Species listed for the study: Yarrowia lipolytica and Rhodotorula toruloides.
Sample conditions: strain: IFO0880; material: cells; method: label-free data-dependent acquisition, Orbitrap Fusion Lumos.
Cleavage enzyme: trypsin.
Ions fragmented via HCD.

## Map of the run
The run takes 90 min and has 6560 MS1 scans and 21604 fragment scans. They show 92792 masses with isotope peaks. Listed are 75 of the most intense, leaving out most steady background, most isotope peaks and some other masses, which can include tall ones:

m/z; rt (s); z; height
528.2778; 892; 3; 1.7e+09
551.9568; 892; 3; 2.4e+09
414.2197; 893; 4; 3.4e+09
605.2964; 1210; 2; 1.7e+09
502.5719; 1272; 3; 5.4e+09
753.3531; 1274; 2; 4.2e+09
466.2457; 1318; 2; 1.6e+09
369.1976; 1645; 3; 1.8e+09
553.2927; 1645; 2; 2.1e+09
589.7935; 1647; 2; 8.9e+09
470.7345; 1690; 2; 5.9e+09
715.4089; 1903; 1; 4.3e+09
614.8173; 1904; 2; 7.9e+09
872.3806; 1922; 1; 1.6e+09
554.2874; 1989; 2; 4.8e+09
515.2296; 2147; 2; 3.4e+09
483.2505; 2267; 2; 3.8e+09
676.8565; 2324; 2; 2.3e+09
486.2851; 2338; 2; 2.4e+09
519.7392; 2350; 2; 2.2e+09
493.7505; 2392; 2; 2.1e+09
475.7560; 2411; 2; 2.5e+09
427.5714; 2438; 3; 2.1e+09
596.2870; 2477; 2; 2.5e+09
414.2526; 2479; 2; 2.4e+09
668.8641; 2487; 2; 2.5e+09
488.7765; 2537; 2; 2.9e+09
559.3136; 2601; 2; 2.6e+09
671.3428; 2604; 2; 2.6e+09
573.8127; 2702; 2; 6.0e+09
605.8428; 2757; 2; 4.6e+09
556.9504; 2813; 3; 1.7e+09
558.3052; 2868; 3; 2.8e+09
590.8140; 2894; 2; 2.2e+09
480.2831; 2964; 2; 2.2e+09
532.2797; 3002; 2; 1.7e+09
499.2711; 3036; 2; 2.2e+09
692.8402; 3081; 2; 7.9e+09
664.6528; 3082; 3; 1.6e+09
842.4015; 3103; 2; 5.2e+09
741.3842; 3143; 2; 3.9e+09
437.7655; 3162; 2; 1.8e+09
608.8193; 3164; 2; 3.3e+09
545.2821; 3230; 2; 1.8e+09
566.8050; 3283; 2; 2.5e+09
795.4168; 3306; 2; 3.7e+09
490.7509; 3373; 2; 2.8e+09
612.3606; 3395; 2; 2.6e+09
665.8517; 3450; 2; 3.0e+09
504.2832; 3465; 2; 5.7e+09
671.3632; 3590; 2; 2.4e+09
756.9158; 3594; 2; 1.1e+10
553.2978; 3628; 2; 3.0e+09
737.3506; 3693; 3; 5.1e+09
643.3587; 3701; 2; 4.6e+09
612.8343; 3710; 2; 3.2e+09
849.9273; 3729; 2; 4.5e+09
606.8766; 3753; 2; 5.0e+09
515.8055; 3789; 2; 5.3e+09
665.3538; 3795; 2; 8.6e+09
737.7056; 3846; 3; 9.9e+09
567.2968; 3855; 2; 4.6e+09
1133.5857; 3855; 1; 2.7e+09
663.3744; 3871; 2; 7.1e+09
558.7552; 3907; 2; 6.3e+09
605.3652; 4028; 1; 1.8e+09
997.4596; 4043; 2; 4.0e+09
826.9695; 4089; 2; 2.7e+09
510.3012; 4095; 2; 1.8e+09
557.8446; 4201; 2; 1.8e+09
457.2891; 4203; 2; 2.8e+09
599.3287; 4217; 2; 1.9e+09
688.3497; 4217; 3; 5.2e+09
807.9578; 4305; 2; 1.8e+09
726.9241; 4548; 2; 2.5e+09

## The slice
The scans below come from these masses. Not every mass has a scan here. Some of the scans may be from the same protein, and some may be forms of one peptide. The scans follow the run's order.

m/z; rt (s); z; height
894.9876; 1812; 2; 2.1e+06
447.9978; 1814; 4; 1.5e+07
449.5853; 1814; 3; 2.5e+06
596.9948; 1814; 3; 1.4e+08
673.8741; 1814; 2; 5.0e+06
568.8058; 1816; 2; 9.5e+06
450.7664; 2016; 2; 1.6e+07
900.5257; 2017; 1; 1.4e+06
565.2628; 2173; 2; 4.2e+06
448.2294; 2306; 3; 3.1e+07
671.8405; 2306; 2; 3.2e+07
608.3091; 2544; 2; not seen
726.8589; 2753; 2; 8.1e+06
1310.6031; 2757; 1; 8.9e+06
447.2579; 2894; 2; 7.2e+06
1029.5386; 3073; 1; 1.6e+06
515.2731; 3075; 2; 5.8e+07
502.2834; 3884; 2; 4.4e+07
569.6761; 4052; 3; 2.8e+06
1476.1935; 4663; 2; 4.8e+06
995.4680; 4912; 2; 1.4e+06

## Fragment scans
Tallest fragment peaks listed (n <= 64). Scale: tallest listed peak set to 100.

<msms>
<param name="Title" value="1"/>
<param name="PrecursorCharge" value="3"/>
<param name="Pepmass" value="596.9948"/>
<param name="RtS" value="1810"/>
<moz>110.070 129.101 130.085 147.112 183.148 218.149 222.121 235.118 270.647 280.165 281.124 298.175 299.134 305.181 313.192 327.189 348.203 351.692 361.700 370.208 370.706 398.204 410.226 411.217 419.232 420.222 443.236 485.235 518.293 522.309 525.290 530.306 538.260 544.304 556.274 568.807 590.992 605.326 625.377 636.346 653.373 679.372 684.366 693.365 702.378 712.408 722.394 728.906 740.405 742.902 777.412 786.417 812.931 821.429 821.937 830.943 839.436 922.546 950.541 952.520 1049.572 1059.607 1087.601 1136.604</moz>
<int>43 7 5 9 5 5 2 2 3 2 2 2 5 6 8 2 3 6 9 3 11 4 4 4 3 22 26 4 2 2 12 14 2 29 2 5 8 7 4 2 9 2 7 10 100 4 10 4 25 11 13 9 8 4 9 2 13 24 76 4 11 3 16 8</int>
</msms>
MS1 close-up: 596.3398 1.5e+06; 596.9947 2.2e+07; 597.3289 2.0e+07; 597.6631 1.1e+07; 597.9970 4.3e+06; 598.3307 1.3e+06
Assignments: 147.112 [y1], 218.149 [y2], 305.181 [y3], 518.293 [y5], 605.326 [y6], 702.378 [y7], 351.692 [y7^2], 839.436 [y8], 420.222 [y8^2], 952.520 [y9], 1049.572 [y10], 525.290 [y10^2], 1136.604 [y11], 568.807 [y11^2], 443.236 [b4], 222.121 [b4^2], 270.647 [b5^2], 653.373 [b6], 327.189 [b6^2], 740.405 [b7], 370.706 [b7^2], 419.232 [b8^2], 950.541 [b9], 1087.601 [b10], 544.304 [b10^2], 636.346 [b12^2], 693.365 [b13^2], 742.902 [b14^2], 786.417 [b15^2], 821.937 [b16^2], 129.101 [y1-H2O], 130.085 [y1-NH3], 684.366 [y7-H2O], 821.429 [y8-H2O], 411.217 [y8-H2O^2], 728.906 [y14-H2O^2], 722.394 [b7-H2O], 361.700 [b7-H2O^2], 410.226 [b8-H2O^2], 777.412 [b15-H2O^2], 812.931 [b16-H2O^2], 625.377 [a6], 712.408 [a7], 922.546 [a9], 1059.607 [a10], 590.992 [p-H2O^3], 235.118 [internal HP], 280.165 [internal PIS-H2O], 281.124 [internal PSN-H2O], 298.175 [internal PIS], 299.134 [internal PSN], 348.203 [internal PLH], 398.204 [internal PSNV], 485.235 [internal PSNVS], 556.274 [internal PSNVSA], 110.070 [immonium H]
Peptide matches:
1. RGTQPISPLHPSNVSAK | very high

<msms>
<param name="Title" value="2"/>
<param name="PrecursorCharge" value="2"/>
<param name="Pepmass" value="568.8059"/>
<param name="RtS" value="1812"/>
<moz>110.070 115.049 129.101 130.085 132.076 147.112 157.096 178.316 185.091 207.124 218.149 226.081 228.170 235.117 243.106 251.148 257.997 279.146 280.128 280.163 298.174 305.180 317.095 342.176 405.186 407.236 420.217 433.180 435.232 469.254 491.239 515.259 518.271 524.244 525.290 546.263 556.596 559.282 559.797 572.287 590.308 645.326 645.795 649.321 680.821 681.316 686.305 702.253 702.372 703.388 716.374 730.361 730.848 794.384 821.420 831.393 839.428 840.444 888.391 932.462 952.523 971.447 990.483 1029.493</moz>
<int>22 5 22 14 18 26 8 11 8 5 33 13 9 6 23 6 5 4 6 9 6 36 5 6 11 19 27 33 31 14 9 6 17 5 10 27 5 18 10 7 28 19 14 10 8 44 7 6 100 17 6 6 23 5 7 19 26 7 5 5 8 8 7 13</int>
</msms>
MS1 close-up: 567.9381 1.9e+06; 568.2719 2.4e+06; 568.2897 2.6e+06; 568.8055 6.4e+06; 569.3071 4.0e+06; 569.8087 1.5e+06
Against scan 1, this peptide measures about 652.37 Da lighter. The two peak together, so the shorter may have broken off the longer in the ion source. Recurring here: that scan's y1, y2, y3, y7, y8, y8^2, y9 and y10^2. Moved by the same mass: that scan's b9 to 298.174 (b3 here), b10 to 435.232 (b4 here).
Assignments: 147.112 [y1], 218.149 [y2], 305.180 [y3], 702.372 [y7], 839.428 [y8], 420.217 [y8^2], 952.523 [y9], 525.290 [y10^2], 185.091 [b2], 298.174 [b3], 435.232 [b4], 990.483 [b10], 129.101 [y1-H2O], 130.085 [y1-NH3], 821.420 [y8-H2O], 280.163 [b3-H2O], 157.096 [a2], 407.236 [a4], 559.797 [p-H2O^2], 207.124 [internal HP-CO], 235.117 [internal HP], 251.148 [internal LH], 110.070 [immonium H]
Peptide matches:
1. SPLHPSNVSAK | very high

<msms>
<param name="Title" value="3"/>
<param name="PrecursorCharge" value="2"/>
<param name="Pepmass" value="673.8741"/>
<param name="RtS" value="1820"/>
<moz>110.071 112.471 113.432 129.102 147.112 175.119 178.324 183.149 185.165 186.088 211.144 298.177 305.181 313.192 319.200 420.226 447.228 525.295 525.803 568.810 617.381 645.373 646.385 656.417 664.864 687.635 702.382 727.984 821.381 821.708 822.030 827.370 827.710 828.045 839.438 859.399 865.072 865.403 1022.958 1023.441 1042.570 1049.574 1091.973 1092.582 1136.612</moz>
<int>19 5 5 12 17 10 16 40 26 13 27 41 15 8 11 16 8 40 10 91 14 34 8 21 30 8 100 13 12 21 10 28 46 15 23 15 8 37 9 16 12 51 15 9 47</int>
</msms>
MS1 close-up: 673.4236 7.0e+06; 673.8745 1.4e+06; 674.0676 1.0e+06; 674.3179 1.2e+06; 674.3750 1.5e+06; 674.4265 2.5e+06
Relative to scan 2, the neutral mass is about 210.14 Da heavier. The two peak together, so the shorter may have broken off the longer in the ion source. Shared peaks include that scan's y1, y3, y7, y8, y8^2 and y10^2. Moved by the same mass: that scan's b4 to 645.373 (b6 here).
Assignments: 147.112 [y1], 305.181 [y3], 702.382 [y7], 839.438 [y8], 420.226 [y8^2], 1049.574 [y10], 525.295 [y10^2], 1136.612 [y11], 568.810 [y11^2], 211.144 [b2], 298.177 [b3], 645.373 [b6], 1042.570 [b10], 129.102 [y1-H2O], 183.149 [a2], 617.381 [a6], 664.864 [p-H2O^2], 110.071 [immonium H]
Peptide matches:
1. PISPLHPSNVSAK | very high

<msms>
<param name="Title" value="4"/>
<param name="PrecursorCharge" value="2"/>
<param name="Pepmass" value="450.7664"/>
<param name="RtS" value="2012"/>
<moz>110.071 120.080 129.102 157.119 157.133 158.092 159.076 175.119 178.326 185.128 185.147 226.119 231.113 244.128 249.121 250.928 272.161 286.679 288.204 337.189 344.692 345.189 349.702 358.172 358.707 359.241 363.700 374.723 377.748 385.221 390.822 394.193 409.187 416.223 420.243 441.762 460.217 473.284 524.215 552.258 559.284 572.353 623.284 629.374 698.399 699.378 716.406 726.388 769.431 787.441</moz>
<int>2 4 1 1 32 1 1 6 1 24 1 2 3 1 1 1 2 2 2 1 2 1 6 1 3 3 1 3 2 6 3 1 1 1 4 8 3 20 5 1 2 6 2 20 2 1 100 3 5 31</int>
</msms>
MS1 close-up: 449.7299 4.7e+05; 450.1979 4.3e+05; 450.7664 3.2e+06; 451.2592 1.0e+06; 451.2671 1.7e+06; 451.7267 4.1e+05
Assignments: 175.119 [y1], 288.204 [y2], 359.241 [y3], 473.284 [y4], 572.353 [y5], 286.679 [y5^2], 629.374 [y6], 716.406 [y7], 358.707 [y7^2], 787.441 [y8], 185.128 [b2], 272.161 [b3], 158.092 [y1-NH3], 698.399 [y7-H2O], 699.378 [y7-NH3], 349.702 [y7-H2O^2], 769.431 [y8-H2O], 385.221 [y8-H2O^2], 157.133 [a2], 441.762 [p-H2O^2], 159.076 [internal AS], 226.119 [internal SGV-H2O], 244.128 [internal SGV], 358.172 [internal SGVN]
Peptide matches:
1. LASGVNALR | very high

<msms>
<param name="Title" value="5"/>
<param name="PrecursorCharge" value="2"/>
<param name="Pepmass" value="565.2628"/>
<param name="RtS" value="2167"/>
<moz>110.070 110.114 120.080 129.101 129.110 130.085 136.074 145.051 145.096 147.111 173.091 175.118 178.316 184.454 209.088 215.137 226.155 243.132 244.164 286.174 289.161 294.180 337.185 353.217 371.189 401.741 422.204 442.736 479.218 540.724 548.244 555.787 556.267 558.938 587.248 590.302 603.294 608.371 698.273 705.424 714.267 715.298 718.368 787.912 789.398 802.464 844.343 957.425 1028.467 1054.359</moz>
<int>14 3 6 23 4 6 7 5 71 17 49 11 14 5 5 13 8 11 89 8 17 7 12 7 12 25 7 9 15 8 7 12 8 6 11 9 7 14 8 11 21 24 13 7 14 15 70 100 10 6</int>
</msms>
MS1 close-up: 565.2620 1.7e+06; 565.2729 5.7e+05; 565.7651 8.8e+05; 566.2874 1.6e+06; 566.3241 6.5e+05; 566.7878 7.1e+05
Assignments: 147.111 [y1], 244.164 [y2], 587.248 [y4], 715.298 [y5], 844.343 [y6], 957.425 [y7], 479.218 [y7^2], 1028.467 [y8], 173.091 [b2], 286.174 [b3], 129.101 [y1-H2O], 130.085 [y1-NH3], 226.155 [y2-H2O], 698.273 [y5-NH3], 145.096 [a2], 215.137 [internal LE-CO], 243.132 [internal LE], 371.189 [internal LEQ]
Peptide matches:
1. TALEQC[+125.0477]DPK | very high

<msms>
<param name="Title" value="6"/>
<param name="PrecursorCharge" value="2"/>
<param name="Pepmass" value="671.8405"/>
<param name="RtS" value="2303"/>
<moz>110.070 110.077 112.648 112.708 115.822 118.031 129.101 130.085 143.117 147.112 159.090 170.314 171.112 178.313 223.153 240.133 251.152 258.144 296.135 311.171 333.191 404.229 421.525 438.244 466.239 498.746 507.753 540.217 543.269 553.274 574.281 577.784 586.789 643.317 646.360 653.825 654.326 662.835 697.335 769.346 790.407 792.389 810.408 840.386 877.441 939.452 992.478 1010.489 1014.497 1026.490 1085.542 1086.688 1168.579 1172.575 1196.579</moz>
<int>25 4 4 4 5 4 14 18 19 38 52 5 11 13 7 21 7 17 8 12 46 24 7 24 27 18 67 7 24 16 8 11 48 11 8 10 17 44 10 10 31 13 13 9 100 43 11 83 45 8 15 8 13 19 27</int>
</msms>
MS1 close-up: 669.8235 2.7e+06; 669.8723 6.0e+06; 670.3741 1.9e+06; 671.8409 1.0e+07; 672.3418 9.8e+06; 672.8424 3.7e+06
Assignments: 147.112 [y1], 333.191 [y2], 404.229 [y3], 646.360 [y5], 790.407 [y7], 877.441 [y8], 1014.497 [y9], 507.753 [y9^2], 1085.542 [y10], 543.269 [y10^2], 1172.575 [y11], 586.789 [y11^2], 171.112 [b2], 258.144 [b3], 466.239 [b5], 553.274 [b6], 697.335 [b8], 810.408 [b9], 939.452 [b10], 1010.489 [b11], 1196.579 [b12], 129.101 [y1-H2O], 130.085 [y1-NH3], 498.746 [y9-H2O^2], 577.784 [y11-H2O^2], 240.133 [b3-H2O], 311.171 [b4-H2O], 792.389 [b9-H2O], 992.478 [b11-H2O], 143.117 [a2], 438.244 [a5], 1168.579 [a12], 662.835 [p-H2O^2], 296.135 [internal SAH], 110.070 [immonium H], 159.090 [immonium W]
Peptide matches:
1. GLSAHSGSIEAWK | very high

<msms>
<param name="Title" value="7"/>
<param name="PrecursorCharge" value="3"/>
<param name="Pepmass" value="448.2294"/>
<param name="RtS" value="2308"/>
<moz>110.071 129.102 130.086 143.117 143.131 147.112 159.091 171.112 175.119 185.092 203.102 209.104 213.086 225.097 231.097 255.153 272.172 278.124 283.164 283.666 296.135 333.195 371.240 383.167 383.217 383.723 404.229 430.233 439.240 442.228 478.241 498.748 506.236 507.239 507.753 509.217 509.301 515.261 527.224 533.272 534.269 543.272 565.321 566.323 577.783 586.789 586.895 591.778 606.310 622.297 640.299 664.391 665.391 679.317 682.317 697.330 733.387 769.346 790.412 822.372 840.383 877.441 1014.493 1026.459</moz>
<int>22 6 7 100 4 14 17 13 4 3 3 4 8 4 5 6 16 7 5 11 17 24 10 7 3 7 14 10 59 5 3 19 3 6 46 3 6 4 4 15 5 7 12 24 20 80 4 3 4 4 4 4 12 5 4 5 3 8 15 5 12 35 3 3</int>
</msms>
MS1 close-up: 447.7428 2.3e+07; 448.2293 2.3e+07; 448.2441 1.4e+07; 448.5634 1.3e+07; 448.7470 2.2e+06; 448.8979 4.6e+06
The same neutral mass as scan 6, in a different charge state and at about the same time. The peaks in common include that scan's y2, y3, y7, y8, y9, y9^2, y10^2 and y11^2.
Assignments: 147.112 [y1], 333.195 [y2], 404.229 [y3], 533.272 [y4], 733.387 [y6], 790.412 [y7], 877.441 [y8], 1014.493 [y9], 507.753 [y9^2], 543.272 [y10^2], 586.789 [y11^2], 171.112 [b2], 697.330 [b8], 129.102 [y1-H2O], 130.086 [y1-NH3], 515.261 [y4-H2O], 498.748 [y9-H2O^2], 534.269 [y10-H2O^2], 577.783 [y11-H2O^2], 679.317 [b8-H2O], 143.117 [a2], 442.228 [p-H2O^3], 209.104 [internal AH], 225.097 [internal HS], 278.124 [internal SAH-H2O], 296.135 [internal SAH], 383.167 [internal SAHS], 110.071 [immonium H], 159.091 [immonium W]
Peptide matches:
1. GLSAHSGSIEAWK | very high

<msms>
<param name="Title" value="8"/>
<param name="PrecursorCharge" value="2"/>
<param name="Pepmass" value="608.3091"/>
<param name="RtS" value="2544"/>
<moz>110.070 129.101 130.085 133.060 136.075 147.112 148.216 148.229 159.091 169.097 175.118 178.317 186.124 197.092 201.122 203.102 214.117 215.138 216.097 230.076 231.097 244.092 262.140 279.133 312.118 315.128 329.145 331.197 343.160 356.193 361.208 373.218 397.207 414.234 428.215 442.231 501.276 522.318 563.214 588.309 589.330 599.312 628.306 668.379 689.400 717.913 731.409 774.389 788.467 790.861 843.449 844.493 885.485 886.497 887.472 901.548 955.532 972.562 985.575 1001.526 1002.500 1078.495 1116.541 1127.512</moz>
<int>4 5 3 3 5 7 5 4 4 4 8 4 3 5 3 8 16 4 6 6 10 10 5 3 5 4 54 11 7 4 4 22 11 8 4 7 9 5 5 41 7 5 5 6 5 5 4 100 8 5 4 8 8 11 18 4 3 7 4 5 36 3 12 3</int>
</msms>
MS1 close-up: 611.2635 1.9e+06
Assignments: 175.118 [y1], 373.218 [y3], 501.276 [y4], 588.309 [y5], 774.389 [y6], 887.472 [y7], 1002.500 [y8], 1116.541 [y9], 214.117 [b2], 329.145 [b3], 442.231 [b4], 628.306 [b5], 356.193 [y3-NH3], 197.092 [b2-NH3], 312.118 [b3-NH3], 186.124 [a2], 414.234 [a4], 216.097 [internal SQ], 230.076 [internal ND], 343.160 [internal NDI], 159.091 [immonium W]
Peptide matches:
1. VNDIWSQPTR | very high

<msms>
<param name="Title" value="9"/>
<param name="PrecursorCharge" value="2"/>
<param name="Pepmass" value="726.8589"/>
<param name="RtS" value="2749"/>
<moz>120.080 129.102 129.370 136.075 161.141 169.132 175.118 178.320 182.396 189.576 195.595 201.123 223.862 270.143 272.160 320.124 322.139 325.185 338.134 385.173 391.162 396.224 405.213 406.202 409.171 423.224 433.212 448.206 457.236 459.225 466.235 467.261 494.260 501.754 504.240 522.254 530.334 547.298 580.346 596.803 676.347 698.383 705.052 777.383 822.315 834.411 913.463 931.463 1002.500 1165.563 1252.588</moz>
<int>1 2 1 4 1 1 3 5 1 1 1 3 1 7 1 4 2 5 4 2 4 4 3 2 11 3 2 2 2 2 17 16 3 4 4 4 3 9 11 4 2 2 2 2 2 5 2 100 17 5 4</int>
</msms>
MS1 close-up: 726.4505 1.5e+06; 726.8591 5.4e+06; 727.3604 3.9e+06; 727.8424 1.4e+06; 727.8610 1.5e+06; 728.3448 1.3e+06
Assignments: 175.118 [y1], 547.298 [y4], 676.347 [y5], 834.411 [y7], 931.463 [y8], 466.235 [y8^2], 1002.500 [y9], 501.754 [y9^2], 1165.563 [y10], 1252.588 [y11], 201.123 [b2], 522.254 [b5], 777.383 [b8], 270.143 [b3-H2O], 433.212 [b4-H2O], 504.240 [b5-H2O], 494.260 [a5], 320.124 [internal SSY-H2O], 322.139 [internal SYA], 338.134 [internal SSY], 385.173 [internal PGTE], 409.171 [internal SSYA], 120.080 [immonium F], 136.075 [immonium Y]
Peptide matches:
1. LSSYAPGTEPFQR | very high

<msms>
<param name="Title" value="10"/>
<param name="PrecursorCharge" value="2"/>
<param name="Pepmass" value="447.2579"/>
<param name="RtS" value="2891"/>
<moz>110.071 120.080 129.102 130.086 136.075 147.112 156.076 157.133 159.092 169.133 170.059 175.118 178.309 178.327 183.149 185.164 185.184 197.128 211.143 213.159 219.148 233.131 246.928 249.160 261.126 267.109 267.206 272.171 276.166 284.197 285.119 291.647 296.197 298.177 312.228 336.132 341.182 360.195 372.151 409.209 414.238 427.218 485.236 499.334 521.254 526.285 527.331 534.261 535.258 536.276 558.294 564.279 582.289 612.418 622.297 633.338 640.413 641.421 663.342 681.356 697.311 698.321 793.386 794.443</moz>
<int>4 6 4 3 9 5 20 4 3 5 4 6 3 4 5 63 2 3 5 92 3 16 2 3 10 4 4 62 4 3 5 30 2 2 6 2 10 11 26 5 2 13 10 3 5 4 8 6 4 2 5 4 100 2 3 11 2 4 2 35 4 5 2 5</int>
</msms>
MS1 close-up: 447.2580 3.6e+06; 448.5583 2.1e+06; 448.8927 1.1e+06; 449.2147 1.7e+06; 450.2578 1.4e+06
Assignments: 156.076 [y1], 285.119 [y2], 372.151 [y3], 485.236 [y4], 582.289 [y5], 291.647 [y5^2], 681.356 [y6], 341.182 [y6^2], 794.443 [y7], 213.159 [b2], 312.228 [b3], 267.109 [y2-H2O], 564.279 [y5-H2O], 663.342 [y6-H2O], 185.164 [a2], 169.133 [internal VP-CO], 183.149 [internal PI-CO], 197.128 [internal VP], 211.143 [internal PI], 298.177 [internal PIS], 427.218 [internal PISE], 110.071 [immonium H]
Peptide matches:
1. VLVPISEH | very high

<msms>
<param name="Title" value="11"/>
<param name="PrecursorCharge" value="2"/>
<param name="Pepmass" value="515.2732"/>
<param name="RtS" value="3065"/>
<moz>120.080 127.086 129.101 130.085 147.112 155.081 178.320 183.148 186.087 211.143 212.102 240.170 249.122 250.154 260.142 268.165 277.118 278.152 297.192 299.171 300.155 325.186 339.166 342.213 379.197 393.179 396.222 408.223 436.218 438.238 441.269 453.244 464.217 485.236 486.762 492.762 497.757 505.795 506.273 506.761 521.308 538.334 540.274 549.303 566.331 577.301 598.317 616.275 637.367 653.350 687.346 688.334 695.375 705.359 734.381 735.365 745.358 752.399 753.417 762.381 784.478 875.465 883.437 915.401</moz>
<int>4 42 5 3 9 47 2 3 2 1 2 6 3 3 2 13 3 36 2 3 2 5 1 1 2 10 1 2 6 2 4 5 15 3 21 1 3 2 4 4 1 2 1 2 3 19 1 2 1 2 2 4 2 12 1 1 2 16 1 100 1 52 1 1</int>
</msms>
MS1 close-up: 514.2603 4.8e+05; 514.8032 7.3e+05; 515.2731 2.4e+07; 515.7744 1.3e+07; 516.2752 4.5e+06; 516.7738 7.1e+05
Assignments: 147.112 [y1], 278.152 [y2], 393.179 [y3], 464.217 [y4], 577.301 [y5], 705.359 [y6], 762.381 [y7], 875.465 [y8], 438.238 [y8^2], 486.762 [y9^2], 155.081 [b2], 268.165 [b3], 325.186 [b4], 453.244 [b5], 566.331 [b6], 637.367 [b7], 752.399 [b8], 883.437 [b9], 129.101 [y1-H2O], 130.085 [y1-NH3], 260.142 [y2-H2O], 687.346 [y6-H2O], 688.334 [y6-NH3], 745.358 [y7-NH3], 250.154 [b3-H2O], 436.218 [b5-NH3], 549.303 [b6-NH3], 734.381 [b8-H2O], 735.365 [b8-NH3], 127.086 [a2], 240.170 [a3], 297.192 [a4], 538.334 [a6], 506.273 [p-H2O^2], 506.761 [p-NH3^2], 183.148 [internal PL-CO], 186.087 [internal GQ], 211.143 [internal PL], 299.171 [internal LGQ], 300.155 [internal IAD], 396.222 [internal PLGQ]
Peptide matches:
1. GPLGQIADMK | very high

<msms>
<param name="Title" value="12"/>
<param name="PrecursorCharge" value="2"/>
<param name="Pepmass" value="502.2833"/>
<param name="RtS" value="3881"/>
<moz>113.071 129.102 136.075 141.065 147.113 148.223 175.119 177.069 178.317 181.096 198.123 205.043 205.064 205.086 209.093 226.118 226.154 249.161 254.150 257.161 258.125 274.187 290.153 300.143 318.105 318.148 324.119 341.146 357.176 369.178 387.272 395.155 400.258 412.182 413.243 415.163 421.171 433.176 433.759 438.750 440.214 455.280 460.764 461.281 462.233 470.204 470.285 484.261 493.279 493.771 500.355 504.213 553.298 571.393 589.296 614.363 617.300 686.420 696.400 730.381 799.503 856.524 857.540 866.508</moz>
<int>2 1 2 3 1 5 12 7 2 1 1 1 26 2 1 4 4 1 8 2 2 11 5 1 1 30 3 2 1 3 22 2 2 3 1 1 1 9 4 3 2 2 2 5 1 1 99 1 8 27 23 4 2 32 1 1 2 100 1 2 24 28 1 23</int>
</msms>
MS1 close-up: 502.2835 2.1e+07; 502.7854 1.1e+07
Assignments: 175.119 [y1], 274.187 [y2], 387.272 [y3], 500.355 [y4], 571.393 [y5], 686.420 [y6], 799.503 [y7], 400.258 [y7^2], 856.524 [y8], 205.064 [b2], 318.148 [b3], 433.176 [b4], 504.213 [b5], 617.300 [b6], 730.381 [b7], 257.161 [y2-NH3], 141.065 [b2-CH4SO], 254.150 [b3-CH4SO], 369.178 [b4-CH4SO], 415.163 [b4-H2O], 440.214 [b5-CH4SO], 553.298 [b6-CH4SO], 177.069 [a2], 290.153 [a3], 470.285 [p-CH4SO^2], 493.279 [p-H2O^2], 493.771 [p-NH3^2], 357.176 [internal GLDA]
Peptide matches:
1. M[+15.9949]GLDALLVR | very high

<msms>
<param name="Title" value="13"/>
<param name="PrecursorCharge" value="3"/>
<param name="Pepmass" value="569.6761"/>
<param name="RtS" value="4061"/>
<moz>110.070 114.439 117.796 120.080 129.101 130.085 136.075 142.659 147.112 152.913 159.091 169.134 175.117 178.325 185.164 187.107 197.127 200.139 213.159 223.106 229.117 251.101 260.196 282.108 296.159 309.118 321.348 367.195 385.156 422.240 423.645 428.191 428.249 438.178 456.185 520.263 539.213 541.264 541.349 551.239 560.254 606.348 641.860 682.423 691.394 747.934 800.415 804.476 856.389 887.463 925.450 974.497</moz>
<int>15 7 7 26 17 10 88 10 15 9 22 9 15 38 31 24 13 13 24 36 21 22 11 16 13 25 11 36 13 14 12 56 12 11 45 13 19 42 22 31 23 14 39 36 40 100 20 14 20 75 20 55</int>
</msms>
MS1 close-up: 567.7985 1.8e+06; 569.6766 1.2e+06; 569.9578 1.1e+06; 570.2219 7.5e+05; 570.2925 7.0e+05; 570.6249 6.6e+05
Assignments: 147.112 [y1], 260.196 [y2], 641.860 [y13^2], 691.394 [y14^2], 747.934 [y15^2], 804.476 [y16^2], 213.159 [b2], 129.101 [y1-H2O], 130.085 [y1-NH3], 185.164 [a2]
Peptide matches:
1. VLLVAGERDGALPGVLK | very high

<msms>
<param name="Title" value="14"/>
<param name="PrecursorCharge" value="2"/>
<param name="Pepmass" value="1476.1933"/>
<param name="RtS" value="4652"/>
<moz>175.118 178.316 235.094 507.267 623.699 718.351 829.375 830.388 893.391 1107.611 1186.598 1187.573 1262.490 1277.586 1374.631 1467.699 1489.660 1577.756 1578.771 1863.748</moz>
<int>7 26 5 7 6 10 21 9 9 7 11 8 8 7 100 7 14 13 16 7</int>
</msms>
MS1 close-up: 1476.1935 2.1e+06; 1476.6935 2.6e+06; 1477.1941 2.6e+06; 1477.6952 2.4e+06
Assignments: 175.118 [y1], 507.267 [y4], 1277.586 [y11], 1374.631 [y12], 1489.660 [y13], 829.375 [b9], 1186.598 [b12], 1577.756 [b15], 1467.699 [p-NH3^2], 1578.771 [b15 M+1]
Peptide matches:
1. SAGAAQSQQPLFYLDPPSAEQEEANFR | high

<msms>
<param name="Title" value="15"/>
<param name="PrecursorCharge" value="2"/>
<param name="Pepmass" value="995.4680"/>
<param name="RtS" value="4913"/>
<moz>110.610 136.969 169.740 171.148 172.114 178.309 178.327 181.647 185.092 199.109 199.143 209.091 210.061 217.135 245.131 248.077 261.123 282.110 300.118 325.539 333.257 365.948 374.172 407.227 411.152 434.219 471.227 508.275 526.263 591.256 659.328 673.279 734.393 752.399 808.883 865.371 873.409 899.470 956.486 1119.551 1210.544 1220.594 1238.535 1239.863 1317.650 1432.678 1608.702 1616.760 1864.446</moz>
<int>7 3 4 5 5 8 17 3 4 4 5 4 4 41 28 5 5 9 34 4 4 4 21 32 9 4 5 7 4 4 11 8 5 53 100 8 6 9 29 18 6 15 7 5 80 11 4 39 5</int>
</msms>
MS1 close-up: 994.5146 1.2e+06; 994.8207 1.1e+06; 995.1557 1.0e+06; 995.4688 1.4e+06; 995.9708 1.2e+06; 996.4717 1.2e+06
Assignments: 407.227 [y3], 508.275 [y4], 752.399 [y6], 899.470 [y7], 956.486 [y8], 1119.551 [y9], 1220.594 [y10], 1317.650 [y11], 659.328 [y11^2], 1432.678 [y12], 1616.760 [y14], 808.883 [y14^2], 873.409 [y15^2], 245.131 [b2], 374.172 [b3], 471.227 [b4], 673.279 [b6], 1238.535 [b11], 734.393 [y6-H2O], 217.135 [a2], 1210.544 [a11], 185.092 [internal PS], 199.109 [internal PT], 261.123 [internal PY], 282.110 [internal PSD-H2O], 300.118 [internal PSD]
Peptide matches:
1. MLEPSDPTYGFPFTPYK | very high

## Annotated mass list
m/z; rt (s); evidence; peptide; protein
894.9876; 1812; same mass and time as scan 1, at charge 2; RGTQPISPLHPSNVSAK; methylisocitrate lyase (A0A0K3CIB4)
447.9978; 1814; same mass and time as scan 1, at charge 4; RGTQPISPLHPSNVSAK; methylisocitrate lyase (A0A0K3CIB4)
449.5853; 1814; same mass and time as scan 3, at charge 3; PISPLHPSNVSAK; methylisocitrate lyase (A0A0K3CIB4)
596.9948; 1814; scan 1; RGTQPISPLHPSNVSAK; methylisocitrate lyase (A0A0K3CIB4)
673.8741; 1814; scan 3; PISPLHPSNVSAK; methylisocitrate lyase (A0A0K3CIB4)
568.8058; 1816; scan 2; SPLHPSNVSAK; methylisocitrate lyase (A0A0K3CIB4)
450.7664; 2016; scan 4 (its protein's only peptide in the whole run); LASGVNALR; Glycoside hydrolase family 16 protein (A0A0K3CKR5) (rests on one peptide)
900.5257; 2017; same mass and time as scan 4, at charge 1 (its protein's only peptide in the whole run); LASGVNALR; Glycoside hydrolase family 16 protein (A0A0K3CKR5) (rests on one peptide)
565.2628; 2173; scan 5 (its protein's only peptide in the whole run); TALEQC[+125.0477]DPK; Cell division control protein (A0A2T0AJP0) (rests on one peptide)
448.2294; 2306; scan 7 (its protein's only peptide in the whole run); GLSAHSGSIEAWK; BY PROTMAP: gi|472581997|gb|EMS19705.1| protein of cation efflux protein family, iron transporter [Rhodosporidium toruloides NP11] gi|647395046|emb|CDR36282.1| RHTO0S01e18228g1_1 [Rhodosporidium to... (A0A0K3C8L3) (rests on one peptide)
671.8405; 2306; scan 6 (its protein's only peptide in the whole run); GLSAHSGSIEAWK; BY PROTMAP: gi|472581997|gb|EMS19705.1| protein of cation efflux protein family, iron transporter [Rhodosporidium toruloides NP11] gi|647395046|emb|CDR36282.1| RHTO0S01e18228g1_1 [Rhodosporidium to... (A0A0K3C8L3) (rests on one peptide)
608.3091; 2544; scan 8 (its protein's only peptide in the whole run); VNDIWSQPTR; Ribosome biogenesis regulatory protein (A0A061AKH4) (rests on one peptide)
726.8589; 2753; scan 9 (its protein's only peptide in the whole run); LSSYAPGTEPFQR; Uncharacterized protein (A0A0K3CTI7) (rests on one peptide)
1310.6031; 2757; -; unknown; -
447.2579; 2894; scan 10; VLVPISEH; methylisocitrate lyase (A0A0K3CIB4)
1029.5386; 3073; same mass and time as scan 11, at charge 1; GPLGQIADMK; methylisocitrate lyase (A0A0K3CIB4)
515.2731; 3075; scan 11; GPLGQIADMK; methylisocitrate lyase (A0A0K3CIB4)
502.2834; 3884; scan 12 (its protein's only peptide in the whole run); M[+15.9949]GLDALLVR; Probable electron transfer flavoprotein subunit alpha (A0A061BB11) (rests on one peptide)
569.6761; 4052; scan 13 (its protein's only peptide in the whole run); VLLVAGERDGALPGVLK; Alpha/Beta hydrolase fold (A0A0K3CEH3) (rests on one peptide)
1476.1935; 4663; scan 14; SAGAAQSQQPLFYLDPPSAEQEEANFR; methylisocitrate lyase (A0A0K3CIB4)
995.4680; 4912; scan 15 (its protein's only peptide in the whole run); MLEPSDPTYGFPFTPYK; ATP-dependent DNA helicase CHL1 (A0A061BA60) (rests on one peptide)

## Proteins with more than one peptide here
- Scans 1, 2, 3, 10, 11 and 14: 6 peptides of methylisocitrate lyase (FGENESH: predicted gene_5.362, A0A0K3CIB4). These scans cover residues 103-112, 925-951, 982-998 and 1152-1159 of its 1481 residues.